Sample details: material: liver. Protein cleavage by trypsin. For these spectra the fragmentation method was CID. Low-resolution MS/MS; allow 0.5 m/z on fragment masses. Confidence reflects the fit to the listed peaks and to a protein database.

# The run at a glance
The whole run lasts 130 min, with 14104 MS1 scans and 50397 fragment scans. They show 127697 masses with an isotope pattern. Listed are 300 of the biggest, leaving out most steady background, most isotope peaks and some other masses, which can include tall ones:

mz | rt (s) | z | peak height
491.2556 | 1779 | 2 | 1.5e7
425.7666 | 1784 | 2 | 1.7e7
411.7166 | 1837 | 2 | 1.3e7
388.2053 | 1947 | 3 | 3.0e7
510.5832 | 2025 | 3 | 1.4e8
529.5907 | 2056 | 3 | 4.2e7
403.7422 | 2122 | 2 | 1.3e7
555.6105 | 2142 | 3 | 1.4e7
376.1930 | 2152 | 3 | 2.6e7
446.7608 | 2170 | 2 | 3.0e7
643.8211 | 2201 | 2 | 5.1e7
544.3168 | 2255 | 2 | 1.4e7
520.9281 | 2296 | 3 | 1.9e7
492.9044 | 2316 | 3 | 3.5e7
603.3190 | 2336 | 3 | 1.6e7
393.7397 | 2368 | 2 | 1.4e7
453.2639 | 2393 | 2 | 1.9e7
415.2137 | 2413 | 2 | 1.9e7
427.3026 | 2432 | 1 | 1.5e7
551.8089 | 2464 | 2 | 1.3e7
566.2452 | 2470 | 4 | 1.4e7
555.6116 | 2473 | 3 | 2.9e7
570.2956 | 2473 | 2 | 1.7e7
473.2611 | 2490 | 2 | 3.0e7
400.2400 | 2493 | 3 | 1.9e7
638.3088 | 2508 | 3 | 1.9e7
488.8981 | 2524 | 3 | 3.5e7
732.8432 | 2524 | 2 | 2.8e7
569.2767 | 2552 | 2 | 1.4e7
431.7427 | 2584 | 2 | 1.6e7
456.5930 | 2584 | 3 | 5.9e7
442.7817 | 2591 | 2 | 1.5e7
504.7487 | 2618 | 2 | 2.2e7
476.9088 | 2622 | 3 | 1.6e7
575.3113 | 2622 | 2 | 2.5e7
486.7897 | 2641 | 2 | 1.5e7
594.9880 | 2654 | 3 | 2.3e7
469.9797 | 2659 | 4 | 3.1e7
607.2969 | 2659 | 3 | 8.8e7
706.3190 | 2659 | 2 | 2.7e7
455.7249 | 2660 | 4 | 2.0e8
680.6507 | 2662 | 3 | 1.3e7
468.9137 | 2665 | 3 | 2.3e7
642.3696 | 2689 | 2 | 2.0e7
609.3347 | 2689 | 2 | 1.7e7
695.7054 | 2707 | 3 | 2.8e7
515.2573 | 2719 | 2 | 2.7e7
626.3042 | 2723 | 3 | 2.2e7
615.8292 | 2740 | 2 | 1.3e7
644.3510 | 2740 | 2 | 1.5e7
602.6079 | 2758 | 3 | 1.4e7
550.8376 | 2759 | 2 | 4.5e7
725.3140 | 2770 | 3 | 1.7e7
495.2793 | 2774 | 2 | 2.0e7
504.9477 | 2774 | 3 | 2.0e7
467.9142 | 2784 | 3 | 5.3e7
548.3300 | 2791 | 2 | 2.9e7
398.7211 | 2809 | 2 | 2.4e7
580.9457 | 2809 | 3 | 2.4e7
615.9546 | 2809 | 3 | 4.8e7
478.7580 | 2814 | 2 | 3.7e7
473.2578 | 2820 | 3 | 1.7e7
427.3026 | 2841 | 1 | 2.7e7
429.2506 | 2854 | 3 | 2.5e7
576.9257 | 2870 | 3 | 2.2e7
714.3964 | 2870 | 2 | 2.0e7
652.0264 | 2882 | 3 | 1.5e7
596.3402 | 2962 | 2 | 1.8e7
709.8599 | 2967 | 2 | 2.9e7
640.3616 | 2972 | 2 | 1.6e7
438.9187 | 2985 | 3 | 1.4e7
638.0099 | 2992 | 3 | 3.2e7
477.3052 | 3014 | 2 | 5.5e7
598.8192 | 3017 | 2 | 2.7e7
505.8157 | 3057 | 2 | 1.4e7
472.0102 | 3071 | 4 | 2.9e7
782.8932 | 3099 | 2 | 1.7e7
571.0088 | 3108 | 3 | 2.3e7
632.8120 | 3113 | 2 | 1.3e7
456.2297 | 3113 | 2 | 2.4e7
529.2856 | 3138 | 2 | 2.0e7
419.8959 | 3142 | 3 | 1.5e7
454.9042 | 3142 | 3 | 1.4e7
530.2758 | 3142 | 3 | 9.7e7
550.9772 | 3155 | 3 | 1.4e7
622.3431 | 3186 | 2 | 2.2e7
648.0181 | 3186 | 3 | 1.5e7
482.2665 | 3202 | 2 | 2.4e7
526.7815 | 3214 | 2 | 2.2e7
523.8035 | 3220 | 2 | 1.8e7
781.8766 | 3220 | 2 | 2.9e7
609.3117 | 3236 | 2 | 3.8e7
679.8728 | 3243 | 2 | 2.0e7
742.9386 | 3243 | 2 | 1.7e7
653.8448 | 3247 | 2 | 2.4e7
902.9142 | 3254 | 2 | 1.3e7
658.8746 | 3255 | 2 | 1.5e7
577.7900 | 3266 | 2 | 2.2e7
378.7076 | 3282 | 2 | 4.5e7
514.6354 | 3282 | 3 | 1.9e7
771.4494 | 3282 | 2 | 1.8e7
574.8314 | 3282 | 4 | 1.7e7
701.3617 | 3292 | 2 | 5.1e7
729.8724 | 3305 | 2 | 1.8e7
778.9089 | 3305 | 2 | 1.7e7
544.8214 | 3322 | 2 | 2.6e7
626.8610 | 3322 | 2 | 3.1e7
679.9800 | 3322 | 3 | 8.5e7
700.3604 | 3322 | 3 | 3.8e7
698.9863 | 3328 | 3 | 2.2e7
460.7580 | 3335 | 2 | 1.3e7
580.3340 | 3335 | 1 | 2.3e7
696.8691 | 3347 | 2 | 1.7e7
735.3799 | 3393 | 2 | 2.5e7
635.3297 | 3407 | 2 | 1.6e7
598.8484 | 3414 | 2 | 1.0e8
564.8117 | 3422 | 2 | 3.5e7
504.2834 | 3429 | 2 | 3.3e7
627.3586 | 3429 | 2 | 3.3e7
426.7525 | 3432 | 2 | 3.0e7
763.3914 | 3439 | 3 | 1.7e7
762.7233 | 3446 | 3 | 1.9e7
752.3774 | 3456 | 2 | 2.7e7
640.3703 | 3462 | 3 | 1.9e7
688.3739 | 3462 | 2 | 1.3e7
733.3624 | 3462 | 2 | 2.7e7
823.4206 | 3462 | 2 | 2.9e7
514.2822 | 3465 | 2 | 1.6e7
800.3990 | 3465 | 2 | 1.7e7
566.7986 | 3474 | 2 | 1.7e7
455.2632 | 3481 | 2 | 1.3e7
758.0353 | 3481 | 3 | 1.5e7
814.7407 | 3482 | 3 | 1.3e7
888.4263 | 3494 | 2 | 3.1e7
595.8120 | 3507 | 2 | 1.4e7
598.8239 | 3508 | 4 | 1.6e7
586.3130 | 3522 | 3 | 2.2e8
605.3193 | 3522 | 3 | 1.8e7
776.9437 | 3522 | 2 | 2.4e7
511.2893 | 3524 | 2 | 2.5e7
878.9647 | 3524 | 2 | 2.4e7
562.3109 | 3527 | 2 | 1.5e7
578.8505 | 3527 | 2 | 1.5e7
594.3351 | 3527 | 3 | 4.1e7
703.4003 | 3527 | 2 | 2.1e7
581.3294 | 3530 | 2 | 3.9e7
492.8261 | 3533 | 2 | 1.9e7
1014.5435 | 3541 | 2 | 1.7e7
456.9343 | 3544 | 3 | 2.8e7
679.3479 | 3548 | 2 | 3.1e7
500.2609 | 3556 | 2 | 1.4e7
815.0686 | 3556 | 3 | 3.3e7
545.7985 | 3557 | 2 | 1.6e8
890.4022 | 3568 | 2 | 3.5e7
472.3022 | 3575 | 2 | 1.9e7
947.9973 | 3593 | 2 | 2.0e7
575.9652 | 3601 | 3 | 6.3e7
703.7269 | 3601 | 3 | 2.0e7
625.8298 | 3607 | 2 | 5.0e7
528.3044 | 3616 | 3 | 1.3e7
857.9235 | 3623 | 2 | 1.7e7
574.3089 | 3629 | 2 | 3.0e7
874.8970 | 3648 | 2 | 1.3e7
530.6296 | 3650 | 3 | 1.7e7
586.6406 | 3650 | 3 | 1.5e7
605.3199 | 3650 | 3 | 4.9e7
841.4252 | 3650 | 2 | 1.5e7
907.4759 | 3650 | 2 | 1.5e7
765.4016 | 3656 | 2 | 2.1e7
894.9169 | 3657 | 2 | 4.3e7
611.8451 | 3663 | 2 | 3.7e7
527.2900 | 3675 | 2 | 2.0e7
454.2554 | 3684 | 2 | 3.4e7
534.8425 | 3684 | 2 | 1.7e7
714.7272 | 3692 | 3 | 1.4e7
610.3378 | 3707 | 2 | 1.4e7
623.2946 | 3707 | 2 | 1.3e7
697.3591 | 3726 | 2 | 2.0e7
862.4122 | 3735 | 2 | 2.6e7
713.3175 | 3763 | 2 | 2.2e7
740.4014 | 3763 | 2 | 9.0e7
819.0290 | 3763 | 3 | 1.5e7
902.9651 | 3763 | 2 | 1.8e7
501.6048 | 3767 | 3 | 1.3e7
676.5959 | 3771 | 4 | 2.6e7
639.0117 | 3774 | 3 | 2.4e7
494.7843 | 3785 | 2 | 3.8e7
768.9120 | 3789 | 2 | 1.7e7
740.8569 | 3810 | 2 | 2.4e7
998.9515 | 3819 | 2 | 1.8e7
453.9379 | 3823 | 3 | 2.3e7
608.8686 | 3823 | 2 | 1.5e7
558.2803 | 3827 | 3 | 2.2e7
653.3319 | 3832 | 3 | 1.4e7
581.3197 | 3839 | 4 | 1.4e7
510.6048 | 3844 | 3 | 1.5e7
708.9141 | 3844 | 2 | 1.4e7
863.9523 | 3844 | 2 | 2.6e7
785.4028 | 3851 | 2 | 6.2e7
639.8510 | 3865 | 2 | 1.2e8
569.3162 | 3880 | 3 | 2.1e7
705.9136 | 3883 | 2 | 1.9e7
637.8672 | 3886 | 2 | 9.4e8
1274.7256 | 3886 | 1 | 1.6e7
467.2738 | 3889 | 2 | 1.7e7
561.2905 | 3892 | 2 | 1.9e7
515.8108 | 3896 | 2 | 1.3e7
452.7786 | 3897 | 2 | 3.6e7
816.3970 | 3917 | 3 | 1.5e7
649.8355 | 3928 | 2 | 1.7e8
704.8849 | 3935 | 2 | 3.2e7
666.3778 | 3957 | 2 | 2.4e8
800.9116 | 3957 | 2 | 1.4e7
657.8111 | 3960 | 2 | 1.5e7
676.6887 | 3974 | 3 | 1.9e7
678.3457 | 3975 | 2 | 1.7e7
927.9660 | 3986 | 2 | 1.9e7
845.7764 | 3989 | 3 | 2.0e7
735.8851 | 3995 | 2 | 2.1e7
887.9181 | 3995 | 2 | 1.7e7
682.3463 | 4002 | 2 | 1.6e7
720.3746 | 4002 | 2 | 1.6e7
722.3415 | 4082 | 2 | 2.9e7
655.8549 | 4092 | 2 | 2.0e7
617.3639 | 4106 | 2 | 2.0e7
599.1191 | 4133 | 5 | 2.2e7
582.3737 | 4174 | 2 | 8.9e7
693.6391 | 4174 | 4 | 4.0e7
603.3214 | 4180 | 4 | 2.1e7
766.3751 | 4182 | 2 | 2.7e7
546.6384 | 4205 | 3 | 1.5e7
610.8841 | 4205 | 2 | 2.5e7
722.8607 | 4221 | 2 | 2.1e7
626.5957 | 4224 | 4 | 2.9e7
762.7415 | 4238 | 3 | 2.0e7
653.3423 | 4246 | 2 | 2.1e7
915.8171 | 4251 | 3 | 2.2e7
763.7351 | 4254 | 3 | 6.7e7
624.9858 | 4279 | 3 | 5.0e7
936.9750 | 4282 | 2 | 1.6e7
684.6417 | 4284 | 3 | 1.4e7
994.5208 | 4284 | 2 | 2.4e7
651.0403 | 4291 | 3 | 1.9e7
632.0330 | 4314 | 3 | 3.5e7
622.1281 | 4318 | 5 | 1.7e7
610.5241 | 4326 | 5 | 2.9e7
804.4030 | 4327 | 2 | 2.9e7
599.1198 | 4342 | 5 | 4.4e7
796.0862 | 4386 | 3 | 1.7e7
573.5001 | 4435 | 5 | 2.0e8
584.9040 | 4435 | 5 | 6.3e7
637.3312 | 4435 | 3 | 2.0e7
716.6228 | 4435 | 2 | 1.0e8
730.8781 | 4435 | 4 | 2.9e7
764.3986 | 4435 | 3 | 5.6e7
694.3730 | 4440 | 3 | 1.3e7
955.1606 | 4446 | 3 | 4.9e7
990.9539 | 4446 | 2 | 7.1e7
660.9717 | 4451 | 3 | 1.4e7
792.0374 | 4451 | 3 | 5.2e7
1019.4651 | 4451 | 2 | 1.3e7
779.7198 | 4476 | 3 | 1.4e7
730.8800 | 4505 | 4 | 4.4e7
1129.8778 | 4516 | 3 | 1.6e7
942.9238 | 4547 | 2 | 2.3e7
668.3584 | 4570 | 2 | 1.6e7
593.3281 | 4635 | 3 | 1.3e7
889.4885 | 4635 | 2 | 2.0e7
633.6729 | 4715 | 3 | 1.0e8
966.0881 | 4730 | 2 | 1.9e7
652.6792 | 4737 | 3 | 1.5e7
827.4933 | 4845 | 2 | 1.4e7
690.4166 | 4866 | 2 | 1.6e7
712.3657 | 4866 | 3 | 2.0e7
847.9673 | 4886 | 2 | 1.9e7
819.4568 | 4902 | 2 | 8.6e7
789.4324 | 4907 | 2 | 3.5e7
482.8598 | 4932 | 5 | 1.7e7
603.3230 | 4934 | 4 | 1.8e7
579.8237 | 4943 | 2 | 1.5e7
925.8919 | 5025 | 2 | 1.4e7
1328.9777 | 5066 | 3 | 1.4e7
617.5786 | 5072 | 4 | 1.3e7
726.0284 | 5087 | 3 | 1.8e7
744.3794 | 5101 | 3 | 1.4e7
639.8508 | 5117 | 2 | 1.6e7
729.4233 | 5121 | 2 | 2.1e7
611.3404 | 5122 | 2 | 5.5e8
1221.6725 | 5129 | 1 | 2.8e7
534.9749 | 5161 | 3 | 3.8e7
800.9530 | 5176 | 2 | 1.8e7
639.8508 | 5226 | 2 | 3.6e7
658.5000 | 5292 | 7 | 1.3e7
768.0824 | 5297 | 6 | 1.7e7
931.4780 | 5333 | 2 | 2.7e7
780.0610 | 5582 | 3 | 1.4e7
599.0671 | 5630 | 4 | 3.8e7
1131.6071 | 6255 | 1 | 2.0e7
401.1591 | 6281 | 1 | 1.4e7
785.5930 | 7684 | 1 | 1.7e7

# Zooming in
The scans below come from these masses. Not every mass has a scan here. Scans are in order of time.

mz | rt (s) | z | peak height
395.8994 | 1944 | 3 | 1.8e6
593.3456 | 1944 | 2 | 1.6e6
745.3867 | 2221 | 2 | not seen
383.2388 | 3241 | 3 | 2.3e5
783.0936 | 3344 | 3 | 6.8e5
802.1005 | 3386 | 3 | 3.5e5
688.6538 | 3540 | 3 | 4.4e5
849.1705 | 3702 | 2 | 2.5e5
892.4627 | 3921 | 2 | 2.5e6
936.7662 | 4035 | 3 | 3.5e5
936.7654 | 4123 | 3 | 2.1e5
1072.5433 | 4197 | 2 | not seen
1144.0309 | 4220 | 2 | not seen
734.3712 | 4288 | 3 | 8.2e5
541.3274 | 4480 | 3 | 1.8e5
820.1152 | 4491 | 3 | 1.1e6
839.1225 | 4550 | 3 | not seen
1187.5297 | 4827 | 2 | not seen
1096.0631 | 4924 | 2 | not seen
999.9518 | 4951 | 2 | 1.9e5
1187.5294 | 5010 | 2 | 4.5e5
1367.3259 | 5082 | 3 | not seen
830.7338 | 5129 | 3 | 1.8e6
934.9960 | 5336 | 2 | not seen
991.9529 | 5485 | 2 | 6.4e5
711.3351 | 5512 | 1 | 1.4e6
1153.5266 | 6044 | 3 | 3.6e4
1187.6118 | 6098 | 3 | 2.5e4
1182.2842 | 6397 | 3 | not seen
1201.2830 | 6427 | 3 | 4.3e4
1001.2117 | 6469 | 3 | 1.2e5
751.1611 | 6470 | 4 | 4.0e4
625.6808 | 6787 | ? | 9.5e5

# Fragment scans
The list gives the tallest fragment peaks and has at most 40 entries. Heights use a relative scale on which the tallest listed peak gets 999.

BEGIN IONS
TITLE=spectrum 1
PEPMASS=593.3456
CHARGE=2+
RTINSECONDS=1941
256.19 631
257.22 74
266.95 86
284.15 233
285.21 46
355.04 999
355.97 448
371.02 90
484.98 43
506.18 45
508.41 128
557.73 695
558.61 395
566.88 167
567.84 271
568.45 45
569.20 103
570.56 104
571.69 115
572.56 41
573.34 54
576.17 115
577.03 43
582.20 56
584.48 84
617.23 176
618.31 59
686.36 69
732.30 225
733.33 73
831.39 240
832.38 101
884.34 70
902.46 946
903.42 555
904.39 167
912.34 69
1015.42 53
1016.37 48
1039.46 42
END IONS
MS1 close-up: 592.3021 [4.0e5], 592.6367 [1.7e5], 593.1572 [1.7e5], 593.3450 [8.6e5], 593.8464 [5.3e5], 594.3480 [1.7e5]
Proposed peptide: [Carbamidomethyl]-IIAVDINKDK [high, 85%]
Fragment assignments:
m/z 256.19: a2
m/z 284.15: b2
m/z 355.04: b3
m/z 508.41: y9 2+
m/z 569.20: b5
m/z 584.48: parent-H2O 2+
m/z 617.23: y5
m/z 618.31: y5 13C
m/z 732.30: y6
m/z 733.33: y6 13C
m/z 831.39: y7
m/z 832.38: y7 13C
m/z 884.34: y8-H2O
m/z 902.46: y8
m/z 903.42: y8 13C
m/z 1015.42: y9
m/z 1039.46: b9

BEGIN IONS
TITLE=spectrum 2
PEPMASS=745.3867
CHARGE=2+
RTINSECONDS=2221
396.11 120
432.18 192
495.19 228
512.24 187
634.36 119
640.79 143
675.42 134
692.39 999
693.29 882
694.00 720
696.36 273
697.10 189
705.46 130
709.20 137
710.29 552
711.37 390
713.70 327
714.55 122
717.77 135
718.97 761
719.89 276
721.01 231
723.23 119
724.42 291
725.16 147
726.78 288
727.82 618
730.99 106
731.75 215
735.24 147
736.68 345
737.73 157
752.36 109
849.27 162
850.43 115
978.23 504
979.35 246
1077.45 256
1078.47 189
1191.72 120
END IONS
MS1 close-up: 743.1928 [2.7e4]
Proposed peptide: unknown

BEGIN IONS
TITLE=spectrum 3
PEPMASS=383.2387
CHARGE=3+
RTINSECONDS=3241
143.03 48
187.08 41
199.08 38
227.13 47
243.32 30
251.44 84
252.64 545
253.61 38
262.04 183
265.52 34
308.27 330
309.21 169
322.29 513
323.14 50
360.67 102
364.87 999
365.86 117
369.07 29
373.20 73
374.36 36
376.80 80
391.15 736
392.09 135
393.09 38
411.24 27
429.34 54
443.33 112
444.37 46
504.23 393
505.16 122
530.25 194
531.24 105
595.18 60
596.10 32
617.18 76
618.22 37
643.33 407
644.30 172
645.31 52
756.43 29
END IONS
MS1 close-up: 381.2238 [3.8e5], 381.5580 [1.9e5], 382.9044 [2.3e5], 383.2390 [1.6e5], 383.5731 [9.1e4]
Proposed peptide: FRLILIESR isolated at M+1 [high, 85%]
Fragment assignments:
m/z 252.64: y4 2+
m/z 262.04: y2
m/z 265.52: b4 2+
m/z 322.29: b5 2+
m/z 373.20: y3-H2O
m/z 376.80: parent-H2O 3+
m/z 391.15: y3
m/z 392.09: y3 13C
m/z 443.33: b7 2+
m/z 504.23: y4
m/z 505.16: y4 13C
m/z 530.25: b4
m/z 617.18: y5
m/z 618.22: y5 13C
m/z 643.33: b5
m/z 644.30: b5 13C
m/z 756.43: b6

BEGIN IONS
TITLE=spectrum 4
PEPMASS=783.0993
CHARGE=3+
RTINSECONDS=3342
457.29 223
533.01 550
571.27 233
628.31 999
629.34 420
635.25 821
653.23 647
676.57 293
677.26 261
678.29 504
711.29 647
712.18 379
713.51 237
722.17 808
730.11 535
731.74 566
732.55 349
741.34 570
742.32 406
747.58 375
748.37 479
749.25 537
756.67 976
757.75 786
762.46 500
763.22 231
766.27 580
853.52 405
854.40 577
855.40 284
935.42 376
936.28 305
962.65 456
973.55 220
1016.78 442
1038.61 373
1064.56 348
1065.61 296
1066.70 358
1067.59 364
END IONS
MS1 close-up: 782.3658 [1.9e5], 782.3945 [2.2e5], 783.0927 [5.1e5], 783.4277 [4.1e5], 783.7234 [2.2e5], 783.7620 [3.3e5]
Proposed peptide: SEVYYDKSPLTPILLGNPGRK [high, 90%]
Fragment assignments:
m/z 457.29: y4
m/z 533.01: y10 2+
m/z 571.27: y5
m/z 628.31: y6
m/z 629.34: y6 13C
m/z 678.29: y18 3+
m/z 711.29: y19 3+
m/z 731.74: y14 2+
m/z 741.34: y7
m/z 747.58: b13 2+
m/z 853.52: y16 2+
m/z 854.40: y8
m/z 855.40: y8 13C
m/z 935.42: y17 2+
m/z 1016.78: y18 2+
m/z 1064.56: y10
m/z 1065.61: y10 13C

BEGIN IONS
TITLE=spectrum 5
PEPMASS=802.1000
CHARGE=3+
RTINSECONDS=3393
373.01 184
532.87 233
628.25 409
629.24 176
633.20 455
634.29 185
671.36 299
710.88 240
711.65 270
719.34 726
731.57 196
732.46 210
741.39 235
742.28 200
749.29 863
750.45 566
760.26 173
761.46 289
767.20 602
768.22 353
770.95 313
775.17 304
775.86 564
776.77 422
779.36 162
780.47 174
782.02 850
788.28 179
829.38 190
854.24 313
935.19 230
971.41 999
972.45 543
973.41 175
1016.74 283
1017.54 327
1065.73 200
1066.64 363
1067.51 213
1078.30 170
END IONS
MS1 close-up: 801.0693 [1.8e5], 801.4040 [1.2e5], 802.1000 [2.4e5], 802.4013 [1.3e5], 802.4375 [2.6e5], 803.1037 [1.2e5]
Proposed peptide: [Carbamidomethyl]-SEVYYDKSPLTPILLGNPGRK [very low, 35%]
Fragment assignments:
m/z 373.01: b3
m/z 532.87: y10 2+
m/z 628.25: y6
m/z 629.24: y6 13C
m/z 719.34: b12 2+
m/z 741.39: y7
m/z 775.86: b13 2+
m/z 854.24: y8
m/z 935.19: y17 2+
m/z 1016.74: y18 2+

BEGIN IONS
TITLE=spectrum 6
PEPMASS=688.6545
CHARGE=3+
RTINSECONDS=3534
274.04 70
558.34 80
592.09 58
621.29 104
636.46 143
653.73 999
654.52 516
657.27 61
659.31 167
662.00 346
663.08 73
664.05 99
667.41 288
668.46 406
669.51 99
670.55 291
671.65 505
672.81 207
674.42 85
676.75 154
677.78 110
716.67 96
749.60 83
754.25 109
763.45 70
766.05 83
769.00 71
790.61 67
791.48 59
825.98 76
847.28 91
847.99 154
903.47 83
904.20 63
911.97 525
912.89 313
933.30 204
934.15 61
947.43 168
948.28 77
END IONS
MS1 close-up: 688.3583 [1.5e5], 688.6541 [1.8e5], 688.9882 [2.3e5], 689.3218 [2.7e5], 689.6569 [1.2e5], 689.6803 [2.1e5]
Proposed peptide: [Carbamidomethyl]-LAENFC[Carbamidomethyl]VC[Carbamidomethyl]HLATGDMLR [high, 85%]
Fragment assignments:
m/z 674.42: y6-H2O
m/z 716.67: y12 2+
m/z 763.45: y7
m/z 766.05: b13 2+
m/z 790.61: y13 2+
m/z 847.28: y14 2+
m/z 911.97: y15 2+
m/z 947.43: y16 2+

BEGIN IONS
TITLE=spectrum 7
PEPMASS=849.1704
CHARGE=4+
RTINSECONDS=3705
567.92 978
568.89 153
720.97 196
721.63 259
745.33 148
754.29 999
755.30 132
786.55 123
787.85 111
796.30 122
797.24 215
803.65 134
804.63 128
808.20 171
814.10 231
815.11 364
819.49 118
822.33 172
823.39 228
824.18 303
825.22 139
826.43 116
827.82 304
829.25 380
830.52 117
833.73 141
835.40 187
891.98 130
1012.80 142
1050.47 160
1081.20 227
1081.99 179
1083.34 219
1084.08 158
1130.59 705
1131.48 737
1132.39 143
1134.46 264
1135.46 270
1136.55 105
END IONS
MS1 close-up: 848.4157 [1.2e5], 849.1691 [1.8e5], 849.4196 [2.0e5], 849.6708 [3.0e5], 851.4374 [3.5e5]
Proposed peptide: [Carbamidomethyl]-LKETEYDVRDHGDLAFVDVPNDSSFQIVK [very low, 30%]
Fragment assignments:
m/z 567.92: y10 2+
m/z 754.29: b19 3+
m/z 808.20: y7 or b13 2+
m/z 833.73: y15 2+
m/z 1081.20: b18 2+
m/z 1130.59: b19 2+
m/z 1134.46: y10

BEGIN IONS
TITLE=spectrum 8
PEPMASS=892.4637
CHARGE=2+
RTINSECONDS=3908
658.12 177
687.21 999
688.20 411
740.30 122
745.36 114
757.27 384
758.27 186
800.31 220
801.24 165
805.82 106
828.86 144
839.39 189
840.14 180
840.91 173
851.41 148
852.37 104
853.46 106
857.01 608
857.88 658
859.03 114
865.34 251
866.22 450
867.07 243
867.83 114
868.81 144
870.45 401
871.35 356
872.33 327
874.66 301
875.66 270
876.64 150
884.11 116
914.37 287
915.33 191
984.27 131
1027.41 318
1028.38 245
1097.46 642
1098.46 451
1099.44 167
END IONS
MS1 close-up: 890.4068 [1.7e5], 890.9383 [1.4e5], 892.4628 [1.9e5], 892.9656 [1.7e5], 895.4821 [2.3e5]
Proposed peptide: [Carbamidomethyl]-DGSIDLVINLPNNNTK [very low, 35%]
Fragment assignments:
m/z 658.12: b6
m/z 687.21: y6
m/z 688.20: y6 13C
m/z 757.27: b7
m/z 758.27: b7 13C
m/z 800.31: y7
m/z 870.45: b8
m/z 914.37: y8
m/z 915.33: y8 13C
m/z 1027.41: y9
m/z 1028.38: y9 13C
m/z 1097.46: b10
m/z 1098.46: b10 13C

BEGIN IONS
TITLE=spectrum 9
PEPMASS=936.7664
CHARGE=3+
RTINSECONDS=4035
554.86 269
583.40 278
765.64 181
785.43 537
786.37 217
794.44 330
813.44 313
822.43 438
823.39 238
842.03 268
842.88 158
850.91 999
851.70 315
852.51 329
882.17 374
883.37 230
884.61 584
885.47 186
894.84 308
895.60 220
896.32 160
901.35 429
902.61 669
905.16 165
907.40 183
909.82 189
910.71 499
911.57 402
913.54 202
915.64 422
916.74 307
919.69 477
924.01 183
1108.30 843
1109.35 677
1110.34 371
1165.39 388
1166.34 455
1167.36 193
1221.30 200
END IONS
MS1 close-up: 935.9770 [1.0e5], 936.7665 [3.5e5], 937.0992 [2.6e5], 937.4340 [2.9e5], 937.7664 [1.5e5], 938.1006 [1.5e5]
Proposed peptide: [Carbamidomethyl]-FPTLEHC[Carbamidomethyl]TTGGESLLPEEYEQWK [very low, 25%]; else FPTLEH[Carbamidomethyl]C[Carbamidomethyl]TTGGESLLPEEYEQWK [very low, 5%]
The doubt is over which residue is modified.
Fragment assignments under the best match:
m/z 554.86: y8 2+
m/z 794.44: b14 2+
m/z 842.03: b15-H2O 2+
m/z 850.91: b15 2+
m/z 882.17: y6
m/z 1108.30: y8
m/z 1109.35: y8 13C

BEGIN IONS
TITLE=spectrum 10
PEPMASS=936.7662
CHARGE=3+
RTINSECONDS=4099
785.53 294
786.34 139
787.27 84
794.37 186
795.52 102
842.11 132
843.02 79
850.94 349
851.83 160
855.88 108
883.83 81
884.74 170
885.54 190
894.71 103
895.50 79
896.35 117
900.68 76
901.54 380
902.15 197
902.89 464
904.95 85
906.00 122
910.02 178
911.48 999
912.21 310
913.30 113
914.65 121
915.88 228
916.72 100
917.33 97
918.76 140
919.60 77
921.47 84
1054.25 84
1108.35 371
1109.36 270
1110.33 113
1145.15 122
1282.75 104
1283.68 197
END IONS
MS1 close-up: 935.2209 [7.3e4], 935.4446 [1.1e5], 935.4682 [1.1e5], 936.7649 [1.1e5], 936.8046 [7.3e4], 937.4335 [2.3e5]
Proposed peptide: [Carbamidomethyl]-FPTLEHC[Carbamidomethyl]TTGGESLLPEEYEQWK [very low, 20%]; else FPTLEH[Carbamidomethyl]C[Carbamidomethyl]TTGGESLLPEEYEQWK [very low, 10%]; else FPTLEHC[Carbamidomethyl]TTGGE[Carbamidomethyl]SLLPEEYEQWK [very low, 5%]
The doubt is over which residue is modified.
Fragment assignments under the best match:
m/z 785.53: b14-H2O 2+
m/z 794.37: b14 2+
m/z 842.11: b15-H2O 2+
m/z 850.94: b15 2+
m/z 1108.35: y8
m/z 1109.36: y8 13C

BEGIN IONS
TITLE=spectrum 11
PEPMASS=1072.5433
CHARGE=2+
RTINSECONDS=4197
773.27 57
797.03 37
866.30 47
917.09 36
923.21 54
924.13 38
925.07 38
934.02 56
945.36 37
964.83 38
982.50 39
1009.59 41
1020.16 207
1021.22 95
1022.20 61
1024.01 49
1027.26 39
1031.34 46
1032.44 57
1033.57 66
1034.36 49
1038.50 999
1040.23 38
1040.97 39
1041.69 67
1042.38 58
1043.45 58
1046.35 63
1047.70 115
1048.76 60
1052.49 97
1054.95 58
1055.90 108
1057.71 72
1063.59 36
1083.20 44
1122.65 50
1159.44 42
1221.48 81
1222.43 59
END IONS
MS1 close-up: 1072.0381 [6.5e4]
Proposed peptide: NVVGDHADDVYSVFGAPILR [low, 60%]
Fragment assignments:
m/z 773.27: y7
m/z 923.21: b9
m/z 924.13: b9 13C
m/z 1221.48: y11
m/z 1222.43: y11 13C

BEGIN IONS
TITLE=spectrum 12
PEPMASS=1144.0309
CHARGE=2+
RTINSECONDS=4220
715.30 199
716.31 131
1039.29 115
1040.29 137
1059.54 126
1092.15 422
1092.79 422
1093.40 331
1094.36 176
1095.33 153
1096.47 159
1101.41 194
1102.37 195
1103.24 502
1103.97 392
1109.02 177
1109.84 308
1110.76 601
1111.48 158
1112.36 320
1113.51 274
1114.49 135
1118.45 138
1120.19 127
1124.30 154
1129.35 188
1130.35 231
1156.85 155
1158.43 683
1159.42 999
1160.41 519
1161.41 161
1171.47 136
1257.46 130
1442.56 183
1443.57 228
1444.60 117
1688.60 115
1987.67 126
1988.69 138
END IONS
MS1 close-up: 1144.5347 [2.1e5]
Proposed peptide: unknown

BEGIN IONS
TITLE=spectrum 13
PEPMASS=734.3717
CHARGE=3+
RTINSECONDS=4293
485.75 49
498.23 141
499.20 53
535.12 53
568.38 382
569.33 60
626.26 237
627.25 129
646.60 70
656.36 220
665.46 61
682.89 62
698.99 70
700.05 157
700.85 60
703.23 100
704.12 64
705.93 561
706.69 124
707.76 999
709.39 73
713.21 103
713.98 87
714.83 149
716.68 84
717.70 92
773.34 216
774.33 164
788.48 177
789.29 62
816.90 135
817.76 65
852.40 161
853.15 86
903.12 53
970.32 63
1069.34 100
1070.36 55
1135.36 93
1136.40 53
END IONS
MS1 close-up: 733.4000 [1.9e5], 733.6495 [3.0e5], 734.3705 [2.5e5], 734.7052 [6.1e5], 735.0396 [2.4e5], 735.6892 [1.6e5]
Proposed peptide: [Carbamidomethyl]-NVVGDHADDVYSVFGAPILR [very low, 25%]; else NVVGDH[Carbamidomethyl]ADDVYSVFGAPILR [very low, 5%]
The doubt is over which residue is modified.
Fragment assignments under the best match:
m/z 498.23: y4
m/z 499.20: y4 13C
m/z 626.26: y6
m/z 627.25: y6 13C
m/z 656.36: b12-H2O 2+
m/z 665.46: b12 2+
m/z 705.93: b13-H2O 2+
m/z 714.83: b13 2+
m/z 773.34: y7
m/z 788.48: b14 2+
m/z 816.90: b15 2+
m/z 852.40: b16 2+

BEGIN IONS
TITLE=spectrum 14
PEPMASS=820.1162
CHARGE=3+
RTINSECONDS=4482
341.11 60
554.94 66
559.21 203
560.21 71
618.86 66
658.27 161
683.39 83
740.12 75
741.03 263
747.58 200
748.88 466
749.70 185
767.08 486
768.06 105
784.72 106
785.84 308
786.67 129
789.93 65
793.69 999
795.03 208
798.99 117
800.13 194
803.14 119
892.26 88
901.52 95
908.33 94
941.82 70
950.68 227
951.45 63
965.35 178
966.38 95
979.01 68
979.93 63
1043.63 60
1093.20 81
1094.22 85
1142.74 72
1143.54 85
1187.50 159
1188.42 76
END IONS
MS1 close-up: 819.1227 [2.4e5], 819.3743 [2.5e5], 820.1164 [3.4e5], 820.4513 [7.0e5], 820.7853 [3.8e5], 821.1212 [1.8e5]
Proposed peptide: LLREELQLLQEQGSYVGEVVR [very high, 99%]
Fragment assignments:
m/z 554.94: b9 2+
m/z 559.21: y5
m/z 560.21: y5 13C
m/z 618.86: b10 2+
m/z 658.27: y6
m/z 683.39: b11 2+
m/z 747.58: b12 2+
m/z 767.08: b13-H2O 2+
m/z 908.33: y8
m/z 950.68: b16 2+
m/z 965.35: y9
m/z 966.38: y9 13C
m/z 979.01: b17 2+
m/z 1043.63: b18 2+
m/z 1093.20: b19 2+
m/z 1142.74: b20 2+

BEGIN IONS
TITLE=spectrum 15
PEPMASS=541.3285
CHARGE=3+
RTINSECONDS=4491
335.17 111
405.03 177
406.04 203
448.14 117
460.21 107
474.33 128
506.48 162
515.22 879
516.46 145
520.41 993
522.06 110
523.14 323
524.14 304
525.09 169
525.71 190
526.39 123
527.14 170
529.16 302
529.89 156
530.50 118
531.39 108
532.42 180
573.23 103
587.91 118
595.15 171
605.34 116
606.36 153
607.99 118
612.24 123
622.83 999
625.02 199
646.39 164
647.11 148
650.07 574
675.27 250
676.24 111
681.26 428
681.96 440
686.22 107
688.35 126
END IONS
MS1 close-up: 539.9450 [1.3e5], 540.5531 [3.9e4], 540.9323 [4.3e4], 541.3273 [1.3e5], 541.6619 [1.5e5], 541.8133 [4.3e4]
Proposed peptide: KFLIAFNINLLSTK [high, 90%]
Fragment assignments:
m/z 335.17: y3
m/z 448.14: y4
m/z 474.33: b8 2+ or a4
m/z 573.23: b5
m/z 587.91: b10 2+
m/z 675.27: y6
m/z 676.24: y6 13C

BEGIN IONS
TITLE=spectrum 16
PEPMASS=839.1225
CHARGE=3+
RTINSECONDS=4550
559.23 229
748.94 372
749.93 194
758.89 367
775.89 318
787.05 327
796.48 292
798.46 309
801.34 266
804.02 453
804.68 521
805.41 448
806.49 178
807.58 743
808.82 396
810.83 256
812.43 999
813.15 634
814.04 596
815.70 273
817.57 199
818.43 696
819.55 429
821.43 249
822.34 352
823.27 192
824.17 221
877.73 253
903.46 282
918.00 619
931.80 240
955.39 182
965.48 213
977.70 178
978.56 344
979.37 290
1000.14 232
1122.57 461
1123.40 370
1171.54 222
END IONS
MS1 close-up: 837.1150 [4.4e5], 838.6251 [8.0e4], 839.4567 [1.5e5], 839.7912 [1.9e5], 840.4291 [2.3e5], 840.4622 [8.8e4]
Proposed peptide: [Carbamidomethyl]-LLREELQLLQEQGSYVGEVVR [very low, 30%]
Fragment assignments:
m/z 559.23: y5
m/z 775.89: b12 2+
m/z 804.68: b13 2+
m/z 821.43: y7
m/z 965.48: y9
m/z 1171.54: b20 2+

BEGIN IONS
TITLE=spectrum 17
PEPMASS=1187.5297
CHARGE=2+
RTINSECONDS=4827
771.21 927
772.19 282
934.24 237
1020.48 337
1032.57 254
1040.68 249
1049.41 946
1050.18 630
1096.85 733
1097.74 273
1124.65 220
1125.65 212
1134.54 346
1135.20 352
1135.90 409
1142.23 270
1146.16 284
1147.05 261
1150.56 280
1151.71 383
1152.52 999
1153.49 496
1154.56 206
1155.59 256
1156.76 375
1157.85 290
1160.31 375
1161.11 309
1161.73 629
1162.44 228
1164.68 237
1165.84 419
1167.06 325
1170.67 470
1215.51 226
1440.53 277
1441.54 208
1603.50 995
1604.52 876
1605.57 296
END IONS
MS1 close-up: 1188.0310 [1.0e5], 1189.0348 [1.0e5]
Proposed peptide: YLPAEFLADH[Carbamidomethyl]PEYPFSEEY [very low, 30%]
Fragment assignments:
m/z 771.21: y6
m/z 772.19: y6 13C
m/z 934.24: y7
m/z 1020.48: b9
m/z 1032.57: b17 2+
m/z 1049.41: y17 2+
m/z 1096.85: b18 2+ or y18-H2O 2+
m/z 1160.31: y9
m/z 1440.53: b12
m/z 1441.54: b12 13C
m/z 1603.50: b13
m/z 1604.52: b13 13C

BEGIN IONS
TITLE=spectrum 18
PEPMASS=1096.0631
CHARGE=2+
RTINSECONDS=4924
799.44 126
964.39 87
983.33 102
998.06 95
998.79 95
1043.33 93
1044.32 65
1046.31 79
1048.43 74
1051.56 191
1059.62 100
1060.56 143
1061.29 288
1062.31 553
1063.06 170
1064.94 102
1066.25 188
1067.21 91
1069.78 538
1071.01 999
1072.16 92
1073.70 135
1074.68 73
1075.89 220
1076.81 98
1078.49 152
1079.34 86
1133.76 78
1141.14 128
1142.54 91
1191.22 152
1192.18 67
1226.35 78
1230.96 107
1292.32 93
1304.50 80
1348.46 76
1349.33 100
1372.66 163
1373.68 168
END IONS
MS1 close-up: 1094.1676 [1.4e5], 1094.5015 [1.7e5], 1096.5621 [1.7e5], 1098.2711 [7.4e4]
Proposed peptide: [Carbamidomethyl]-YAVGSAC[Carbamidomethyl]IGGGQGIALIIQNTA [very low, 30%]
Fragment assignments:
m/z 1348.46: b14

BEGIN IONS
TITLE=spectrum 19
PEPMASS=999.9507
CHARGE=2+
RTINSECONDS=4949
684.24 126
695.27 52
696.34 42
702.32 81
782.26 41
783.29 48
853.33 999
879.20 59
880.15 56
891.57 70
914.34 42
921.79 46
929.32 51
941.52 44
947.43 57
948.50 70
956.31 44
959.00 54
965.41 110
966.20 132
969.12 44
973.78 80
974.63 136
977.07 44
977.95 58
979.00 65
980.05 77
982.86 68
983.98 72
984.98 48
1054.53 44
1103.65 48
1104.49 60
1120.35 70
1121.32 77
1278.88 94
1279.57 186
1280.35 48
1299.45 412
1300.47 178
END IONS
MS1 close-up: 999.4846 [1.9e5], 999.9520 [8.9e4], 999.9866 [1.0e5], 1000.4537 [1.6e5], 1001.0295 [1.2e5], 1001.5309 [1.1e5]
Proposed peptide: SLM[Oxidation]PDVYQAVC[Carbamidomethyl]EGTWNL [low, 60%]
Fragment assignments:
m/z 702.32: y6-NH3
m/z 879.20: y7
m/z 1120.35: b10

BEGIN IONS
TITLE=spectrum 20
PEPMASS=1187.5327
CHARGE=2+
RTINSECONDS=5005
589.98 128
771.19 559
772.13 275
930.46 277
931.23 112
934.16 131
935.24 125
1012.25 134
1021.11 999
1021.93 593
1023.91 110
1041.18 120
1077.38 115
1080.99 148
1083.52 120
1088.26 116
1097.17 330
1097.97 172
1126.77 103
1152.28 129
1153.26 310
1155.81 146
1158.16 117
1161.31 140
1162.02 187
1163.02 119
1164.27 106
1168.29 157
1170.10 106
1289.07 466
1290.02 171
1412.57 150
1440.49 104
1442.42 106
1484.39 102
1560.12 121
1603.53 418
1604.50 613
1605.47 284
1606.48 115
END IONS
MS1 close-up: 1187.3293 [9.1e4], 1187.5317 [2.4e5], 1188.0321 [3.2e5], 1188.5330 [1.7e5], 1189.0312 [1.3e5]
Proposed peptide: [Carbamidomethyl]-YLPAEFLADHPEYPFSEEY [low, 40%]
Fragment assignments:
m/z 771.19: y6
m/z 772.13: y6 13C
m/z 934.16: y7
m/z 1021.11: y17 2+
m/z 1077.38: b9
m/z 1097.17: b18 2+
m/z 1412.57: y11
m/z 1440.49: b12
m/z 1603.53: b13

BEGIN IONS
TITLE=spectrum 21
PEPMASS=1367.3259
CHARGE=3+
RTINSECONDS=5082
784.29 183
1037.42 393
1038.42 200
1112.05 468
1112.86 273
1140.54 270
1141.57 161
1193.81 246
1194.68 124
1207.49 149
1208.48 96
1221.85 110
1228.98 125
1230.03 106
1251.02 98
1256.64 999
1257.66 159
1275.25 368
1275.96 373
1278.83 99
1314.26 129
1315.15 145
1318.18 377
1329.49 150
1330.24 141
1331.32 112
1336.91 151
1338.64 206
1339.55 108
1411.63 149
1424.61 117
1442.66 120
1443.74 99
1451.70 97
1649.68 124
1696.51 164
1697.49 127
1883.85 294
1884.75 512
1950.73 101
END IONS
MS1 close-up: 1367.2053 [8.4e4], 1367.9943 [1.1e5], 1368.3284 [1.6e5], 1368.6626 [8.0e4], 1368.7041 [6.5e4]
Proposed peptide: [Carbamidomethyl]-LYPSESYLQNYEVAYPDC[Carbamidomethyl]SPVHLISEASLVDLNTR [low, 40%]
Fragment assignments:
m/z 1112.05: y20 2+
m/z 1193.81: y21 2+
m/z 1228.98: y22 2+
m/z 1256.64: y33 3+
m/z 1278.83: y23 2+
m/z 1424.61: y25 2+
m/z 1883.85: y33 2+

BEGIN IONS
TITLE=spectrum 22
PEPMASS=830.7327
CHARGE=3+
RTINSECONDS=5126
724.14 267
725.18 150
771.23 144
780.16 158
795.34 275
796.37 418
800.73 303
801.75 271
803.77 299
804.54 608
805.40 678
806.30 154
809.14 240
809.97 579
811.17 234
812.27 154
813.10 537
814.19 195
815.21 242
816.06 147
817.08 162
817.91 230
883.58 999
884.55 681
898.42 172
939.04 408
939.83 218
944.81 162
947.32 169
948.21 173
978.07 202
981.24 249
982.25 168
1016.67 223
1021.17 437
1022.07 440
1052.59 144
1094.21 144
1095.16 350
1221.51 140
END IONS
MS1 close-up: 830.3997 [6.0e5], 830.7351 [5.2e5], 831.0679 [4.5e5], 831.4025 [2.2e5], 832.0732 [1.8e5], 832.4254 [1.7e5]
Proposed peptide: PGFFFQPTVFTDVEDHMYIAK isolated at M+1 [very low, 25%]
Fragment assignments:
m/z 883.58: y15 2+
m/z 947.32: y16 2+
m/z 1021.17: y17 2+

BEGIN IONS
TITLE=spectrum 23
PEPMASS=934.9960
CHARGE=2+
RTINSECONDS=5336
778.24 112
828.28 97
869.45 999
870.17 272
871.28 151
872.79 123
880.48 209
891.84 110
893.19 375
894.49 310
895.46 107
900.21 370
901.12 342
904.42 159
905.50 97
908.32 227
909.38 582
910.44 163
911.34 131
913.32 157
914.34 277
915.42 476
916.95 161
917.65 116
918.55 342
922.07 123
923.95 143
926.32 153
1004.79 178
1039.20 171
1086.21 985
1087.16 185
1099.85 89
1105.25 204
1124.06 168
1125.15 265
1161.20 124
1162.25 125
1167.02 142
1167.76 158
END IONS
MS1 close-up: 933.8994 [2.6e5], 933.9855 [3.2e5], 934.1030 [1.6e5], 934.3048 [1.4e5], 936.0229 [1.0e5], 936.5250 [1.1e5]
Proposed peptide: [Carbamidomethyl]-SSVSGVVATVFGATGFLGR [very low, 30%]; else MAGSRLETVGSIFSRTR isolated at M+1 [very low, 25%]
The fragments do not clearly separate these candidates.
Fragment assignments under the best match:
m/z 778.24: y8

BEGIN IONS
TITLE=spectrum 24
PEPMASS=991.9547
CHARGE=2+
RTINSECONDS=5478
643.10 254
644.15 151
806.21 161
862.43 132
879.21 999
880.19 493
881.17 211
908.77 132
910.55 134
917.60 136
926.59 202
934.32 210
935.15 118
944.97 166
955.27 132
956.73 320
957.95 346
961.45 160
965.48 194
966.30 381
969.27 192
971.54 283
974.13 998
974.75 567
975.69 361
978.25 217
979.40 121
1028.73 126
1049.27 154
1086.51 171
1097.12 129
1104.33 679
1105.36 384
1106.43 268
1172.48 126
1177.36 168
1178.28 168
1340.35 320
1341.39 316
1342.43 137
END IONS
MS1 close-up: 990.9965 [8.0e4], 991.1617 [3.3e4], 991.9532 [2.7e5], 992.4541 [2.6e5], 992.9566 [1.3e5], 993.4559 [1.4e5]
Proposed peptide: SLMPDVYQAVC[Carbamidomethyl]EGTWNL [high, 90%]
Fragment assignments:
m/z 643.10: b6
m/z 806.21: b7
m/z 879.21: y7
m/z 880.19: y7 13C
m/z 934.32: b8
m/z 935.15: b8 13C
m/z 978.25: y8
m/z 979.40: y8 13C
m/z 1049.27: y9
m/z 1104.33: b10
m/z 1105.36: b10 13C
m/z 1177.36: y10
m/z 1340.35: y11
m/z 1341.39: y11 13C

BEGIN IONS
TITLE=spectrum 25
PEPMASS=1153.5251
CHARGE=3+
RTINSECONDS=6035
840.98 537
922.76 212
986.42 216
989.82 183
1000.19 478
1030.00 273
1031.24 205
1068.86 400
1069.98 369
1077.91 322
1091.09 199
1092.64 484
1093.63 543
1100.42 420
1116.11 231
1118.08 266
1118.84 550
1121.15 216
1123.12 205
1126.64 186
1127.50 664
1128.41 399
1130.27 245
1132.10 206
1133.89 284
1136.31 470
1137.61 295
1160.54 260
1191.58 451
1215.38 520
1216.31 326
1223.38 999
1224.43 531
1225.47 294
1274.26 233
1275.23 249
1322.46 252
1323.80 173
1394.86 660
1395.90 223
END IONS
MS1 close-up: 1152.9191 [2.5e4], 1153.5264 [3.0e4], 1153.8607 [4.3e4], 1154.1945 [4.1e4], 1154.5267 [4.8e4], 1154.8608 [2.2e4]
Proposed peptide: EMSC[Carbamidomethyl]YPDFPFPEDYPNFVPNSLFLEYLK [high, 90%]
Fragment assignments:
m/z 840.98: y14 2+
m/z 922.76: y15 2+
m/z 986.42: b16-H2O 2+
m/z 1030.00: b8
m/z 1068.86: b17 2+
m/z 1092.64: y18 2+
m/z 1118.84: b18 2+
m/z 1126.64: y9
m/z 1223.38: y10
m/z 1224.43: y10 13C
m/z 1274.26: b10
m/z 1322.46: y11
m/z 1323.80: b22 2+
m/z 1394.86: y23 2+

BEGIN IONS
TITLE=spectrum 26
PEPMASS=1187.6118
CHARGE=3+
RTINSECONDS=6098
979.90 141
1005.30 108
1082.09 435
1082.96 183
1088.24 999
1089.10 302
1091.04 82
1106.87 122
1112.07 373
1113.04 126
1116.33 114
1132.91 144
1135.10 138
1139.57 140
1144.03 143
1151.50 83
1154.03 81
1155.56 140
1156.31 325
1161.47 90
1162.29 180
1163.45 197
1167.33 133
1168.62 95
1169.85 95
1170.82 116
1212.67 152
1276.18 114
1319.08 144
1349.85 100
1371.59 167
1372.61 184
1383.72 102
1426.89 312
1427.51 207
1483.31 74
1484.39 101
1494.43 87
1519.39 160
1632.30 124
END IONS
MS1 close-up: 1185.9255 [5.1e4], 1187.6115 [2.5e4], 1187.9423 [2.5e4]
Proposed peptide: VEAPQALSENVLFGM[Oxidation]GNPLLDISAVVDKDFLDK [low, 60%]
Fragment assignments:
m/z 1082.09: y20 2+
m/z 1088.24: y30 3+
m/z 1106.87: b21 2+
m/z 1112.07: y31 3+
m/z 1155.56: y21 2+
m/z 1163.45: b22 2+
m/z 1319.08: y24 2+
m/z 1349.85: y12
m/z 1426.89: y26 2+
m/z 1483.31: y27 2+

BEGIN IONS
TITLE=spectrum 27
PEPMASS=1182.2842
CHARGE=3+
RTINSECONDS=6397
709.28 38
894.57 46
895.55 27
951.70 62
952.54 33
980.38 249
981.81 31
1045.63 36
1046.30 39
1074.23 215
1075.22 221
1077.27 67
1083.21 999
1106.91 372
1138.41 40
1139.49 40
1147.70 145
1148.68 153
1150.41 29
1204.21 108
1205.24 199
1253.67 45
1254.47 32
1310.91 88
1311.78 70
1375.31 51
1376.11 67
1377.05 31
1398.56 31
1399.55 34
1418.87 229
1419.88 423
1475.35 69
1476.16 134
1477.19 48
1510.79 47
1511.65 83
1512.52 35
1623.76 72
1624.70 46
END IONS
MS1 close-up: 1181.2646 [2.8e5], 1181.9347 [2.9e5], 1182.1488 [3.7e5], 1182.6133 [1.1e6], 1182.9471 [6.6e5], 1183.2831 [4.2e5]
Proposed peptide: VEAPQALSENVLFGMGNPLLDISAVVDKDFLDK [high, 90%]
Fragment assignments:
m/z 709.28: b7
m/z 894.57: y16 2+
m/z 951.70: y17 2+
m/z 980.38: y18 2+
m/z 1045.63: y19 2+
m/z 1074.23: y20 2+
m/z 1147.70: y21 2+
m/z 1204.21: y22 2+
m/z 1253.67: y23 2+
m/z 1310.91: y24 2+
m/z 1375.31: y25 2+
m/z 1398.56: b13
m/z 1418.87: y26 2+
m/z 1475.35: y27 2+
m/z 1510.79: y28 2+

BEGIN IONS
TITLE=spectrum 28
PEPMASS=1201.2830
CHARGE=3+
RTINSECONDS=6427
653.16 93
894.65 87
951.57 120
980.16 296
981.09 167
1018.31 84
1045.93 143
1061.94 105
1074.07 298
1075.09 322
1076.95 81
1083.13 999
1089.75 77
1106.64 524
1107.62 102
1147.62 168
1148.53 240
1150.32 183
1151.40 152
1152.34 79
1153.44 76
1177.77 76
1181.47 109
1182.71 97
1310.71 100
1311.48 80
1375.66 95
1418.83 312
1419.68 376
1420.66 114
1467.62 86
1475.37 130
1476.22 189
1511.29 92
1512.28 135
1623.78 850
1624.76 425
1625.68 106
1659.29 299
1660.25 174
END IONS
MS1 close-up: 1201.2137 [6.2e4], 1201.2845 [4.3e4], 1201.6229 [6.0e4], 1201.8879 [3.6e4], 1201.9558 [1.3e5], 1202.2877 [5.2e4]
Proposed peptide: [Carbamidomethyl]-VEAPQALSENVLFGMGNPLLDISAVVDKDFLDK [very low, 30%]; else VE[Carbamidomethyl]APQALSENVLFGMGNPLLDISAVVDKDFLDK [very low, 5%]
The doubt is over which residue is modified.
Fragment assignments under the best match:
m/z 653.16: b6
m/z 894.65: y16 2+
m/z 951.57: y17 2+
m/z 980.16: y18 2+
m/z 1045.93: y19 2+
m/z 1074.07: y20 2+
m/z 1106.64: y31 3+
m/z 1147.62: y21 2+
m/z 1177.77: b11-H2O
m/z 1310.71: y24 2+
m/z 1375.66: y25 2+
m/z 1418.83: y26 2+
m/z 1419.68: b27 2+
m/z 1475.37: y27 2+
m/z 1623.78: y30 2+
m/z 1659.29: y31 2+

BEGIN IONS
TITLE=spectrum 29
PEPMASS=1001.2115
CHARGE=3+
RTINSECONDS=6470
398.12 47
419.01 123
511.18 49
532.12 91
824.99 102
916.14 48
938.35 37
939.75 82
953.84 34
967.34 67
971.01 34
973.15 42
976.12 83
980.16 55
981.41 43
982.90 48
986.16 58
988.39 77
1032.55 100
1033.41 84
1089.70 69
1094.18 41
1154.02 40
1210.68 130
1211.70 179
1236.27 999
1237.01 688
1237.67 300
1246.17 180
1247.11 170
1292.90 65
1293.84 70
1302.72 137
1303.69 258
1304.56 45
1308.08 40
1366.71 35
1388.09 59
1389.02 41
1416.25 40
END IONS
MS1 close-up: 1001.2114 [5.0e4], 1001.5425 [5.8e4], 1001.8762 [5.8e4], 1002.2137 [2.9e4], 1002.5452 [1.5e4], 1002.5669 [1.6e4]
Proposed peptide: [Carbamidomethyl]-IGGILANELSVDEAALHAAVIAINEAIEK [low, 40%]
Fragment assignments:
m/z 398.12: b4
m/z 511.18: b5
m/z 938.35: b9
m/z 939.75: y18 2+
m/z 980.16: y19-H2O 2+
m/z 1032.55: y20 2+
m/z 1210.68: y23 2+
m/z 1211.70: a12
m/z 1237.01: y24-H2O 2+
m/z 1246.17: y24 2+
m/z 1293.84: y25-H2O 2+
m/z 1302.72: y25 2+
m/z 1388.09: y27 2+
m/z 1416.25: y28 2+

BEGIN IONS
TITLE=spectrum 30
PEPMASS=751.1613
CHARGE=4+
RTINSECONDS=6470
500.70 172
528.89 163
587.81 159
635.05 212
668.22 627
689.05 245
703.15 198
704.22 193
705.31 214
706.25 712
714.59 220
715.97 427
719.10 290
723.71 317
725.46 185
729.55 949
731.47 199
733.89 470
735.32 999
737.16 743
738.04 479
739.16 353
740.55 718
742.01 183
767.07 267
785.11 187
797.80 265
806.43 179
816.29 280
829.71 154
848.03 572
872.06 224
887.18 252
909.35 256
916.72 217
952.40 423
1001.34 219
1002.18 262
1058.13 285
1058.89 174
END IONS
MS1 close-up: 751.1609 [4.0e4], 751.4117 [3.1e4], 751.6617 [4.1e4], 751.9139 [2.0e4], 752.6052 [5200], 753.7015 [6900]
Proposed peptide: no reliable match

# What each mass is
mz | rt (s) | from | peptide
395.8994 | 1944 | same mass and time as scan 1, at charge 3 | [Carbamidomethyl]-IIAVDINKDK
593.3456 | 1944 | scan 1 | [Carbamidomethyl]-IIAVDINKDK
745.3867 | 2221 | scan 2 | unknown
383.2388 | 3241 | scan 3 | FRLILIESR isolated at M+1
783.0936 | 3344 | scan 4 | SEVYYDKSPLTPILLGNPGRK
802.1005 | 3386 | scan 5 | [Carbamidomethyl]-SEVYYDKSPLTPILLGNPGRK (only a guess)
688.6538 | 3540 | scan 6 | [Carbamidomethyl]-LAENFC[Carbamidomethyl]VC[Carbamidomethyl]HLATGDMLR
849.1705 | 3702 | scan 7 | [Carbamidomethyl]-LKETEYDVRDHGDLAFVDVPNDSSFQIVK (only a guess)
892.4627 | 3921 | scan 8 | [Carbamidomethyl]-DGSIDLVINLPNNNTK (only a guess)
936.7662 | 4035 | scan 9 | [Carbamidomethyl]-FPTLEHC[Carbamidomethyl]TTGGESLLPEEYEQWK (only a guess)
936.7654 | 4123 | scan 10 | [Carbamidomethyl]-FPTLEHC[Carbamidomethyl]TTGGESLLPEEYEQWK (only a guess)
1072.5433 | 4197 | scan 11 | NVVGDHADDVYSVFGAPILR (uncertain)
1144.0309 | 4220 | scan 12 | unknown
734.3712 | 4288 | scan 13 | [Carbamidomethyl]-NVVGDHADDVYSVFGAPILR (only a guess)
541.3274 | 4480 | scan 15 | KFLIAFNINLLSTK
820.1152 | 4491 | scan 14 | LLREELQLLQEQGSYVGEVVR
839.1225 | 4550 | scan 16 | [Carbamidomethyl]-LLREELQLLQEQGSYVGEVVR (only a guess)
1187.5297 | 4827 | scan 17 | YLPAEFLADH[Carbamidomethyl]PEYPFSEEY (only a guess)
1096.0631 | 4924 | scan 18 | [Carbamidomethyl]-YAVGSAC[Carbamidomethyl]IGGGQGIALIIQNTA (only a guess)
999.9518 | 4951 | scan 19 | SLM[Oxidation]PDVYQAVC[Carbamidomethyl]EGTWNL (uncertain)
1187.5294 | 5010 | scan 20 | [Carbamidomethyl]-YLPAEFLADHPEYPFSEEY (only a guess)
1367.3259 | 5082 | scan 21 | [Carbamidomethyl]-LYPSESYLQNYEVAYPDC[Carbamidomethyl]SPVHLISEASLVDLNTR (only a guess)
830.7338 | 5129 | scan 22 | PGFFFQPTVFTDVEDHMYIAK isolated at M+1 (only a guess)
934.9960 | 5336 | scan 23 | [Carbamidomethyl]-SSVSGVVATVFGATGFLGR (only a guess)
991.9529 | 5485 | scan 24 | SLMPDVYQAVC[Carbamidomethyl]EGTWNL
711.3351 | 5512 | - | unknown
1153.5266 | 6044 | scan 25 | EMSC[Carbamidomethyl]YPDFPFPEDYPNFVPNSLFLEYLK
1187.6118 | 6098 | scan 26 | VEAPQALSENVLFGM[Oxidation]GNPLLDISAVVDKDFLDK (uncertain)
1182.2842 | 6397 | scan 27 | VEAPQALSENVLFGMGNPLLDISAVVDKDFLDK
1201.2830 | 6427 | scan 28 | [Carbamidomethyl]-VEAPQALSENVLFGMGNPLLDISAVVDKDFLDK (only a guess)
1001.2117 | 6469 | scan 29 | [Carbamidomethyl]-IGGILANELSVDEAALHAAVIAINEAIEK (only a guess)
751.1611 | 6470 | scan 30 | unknown
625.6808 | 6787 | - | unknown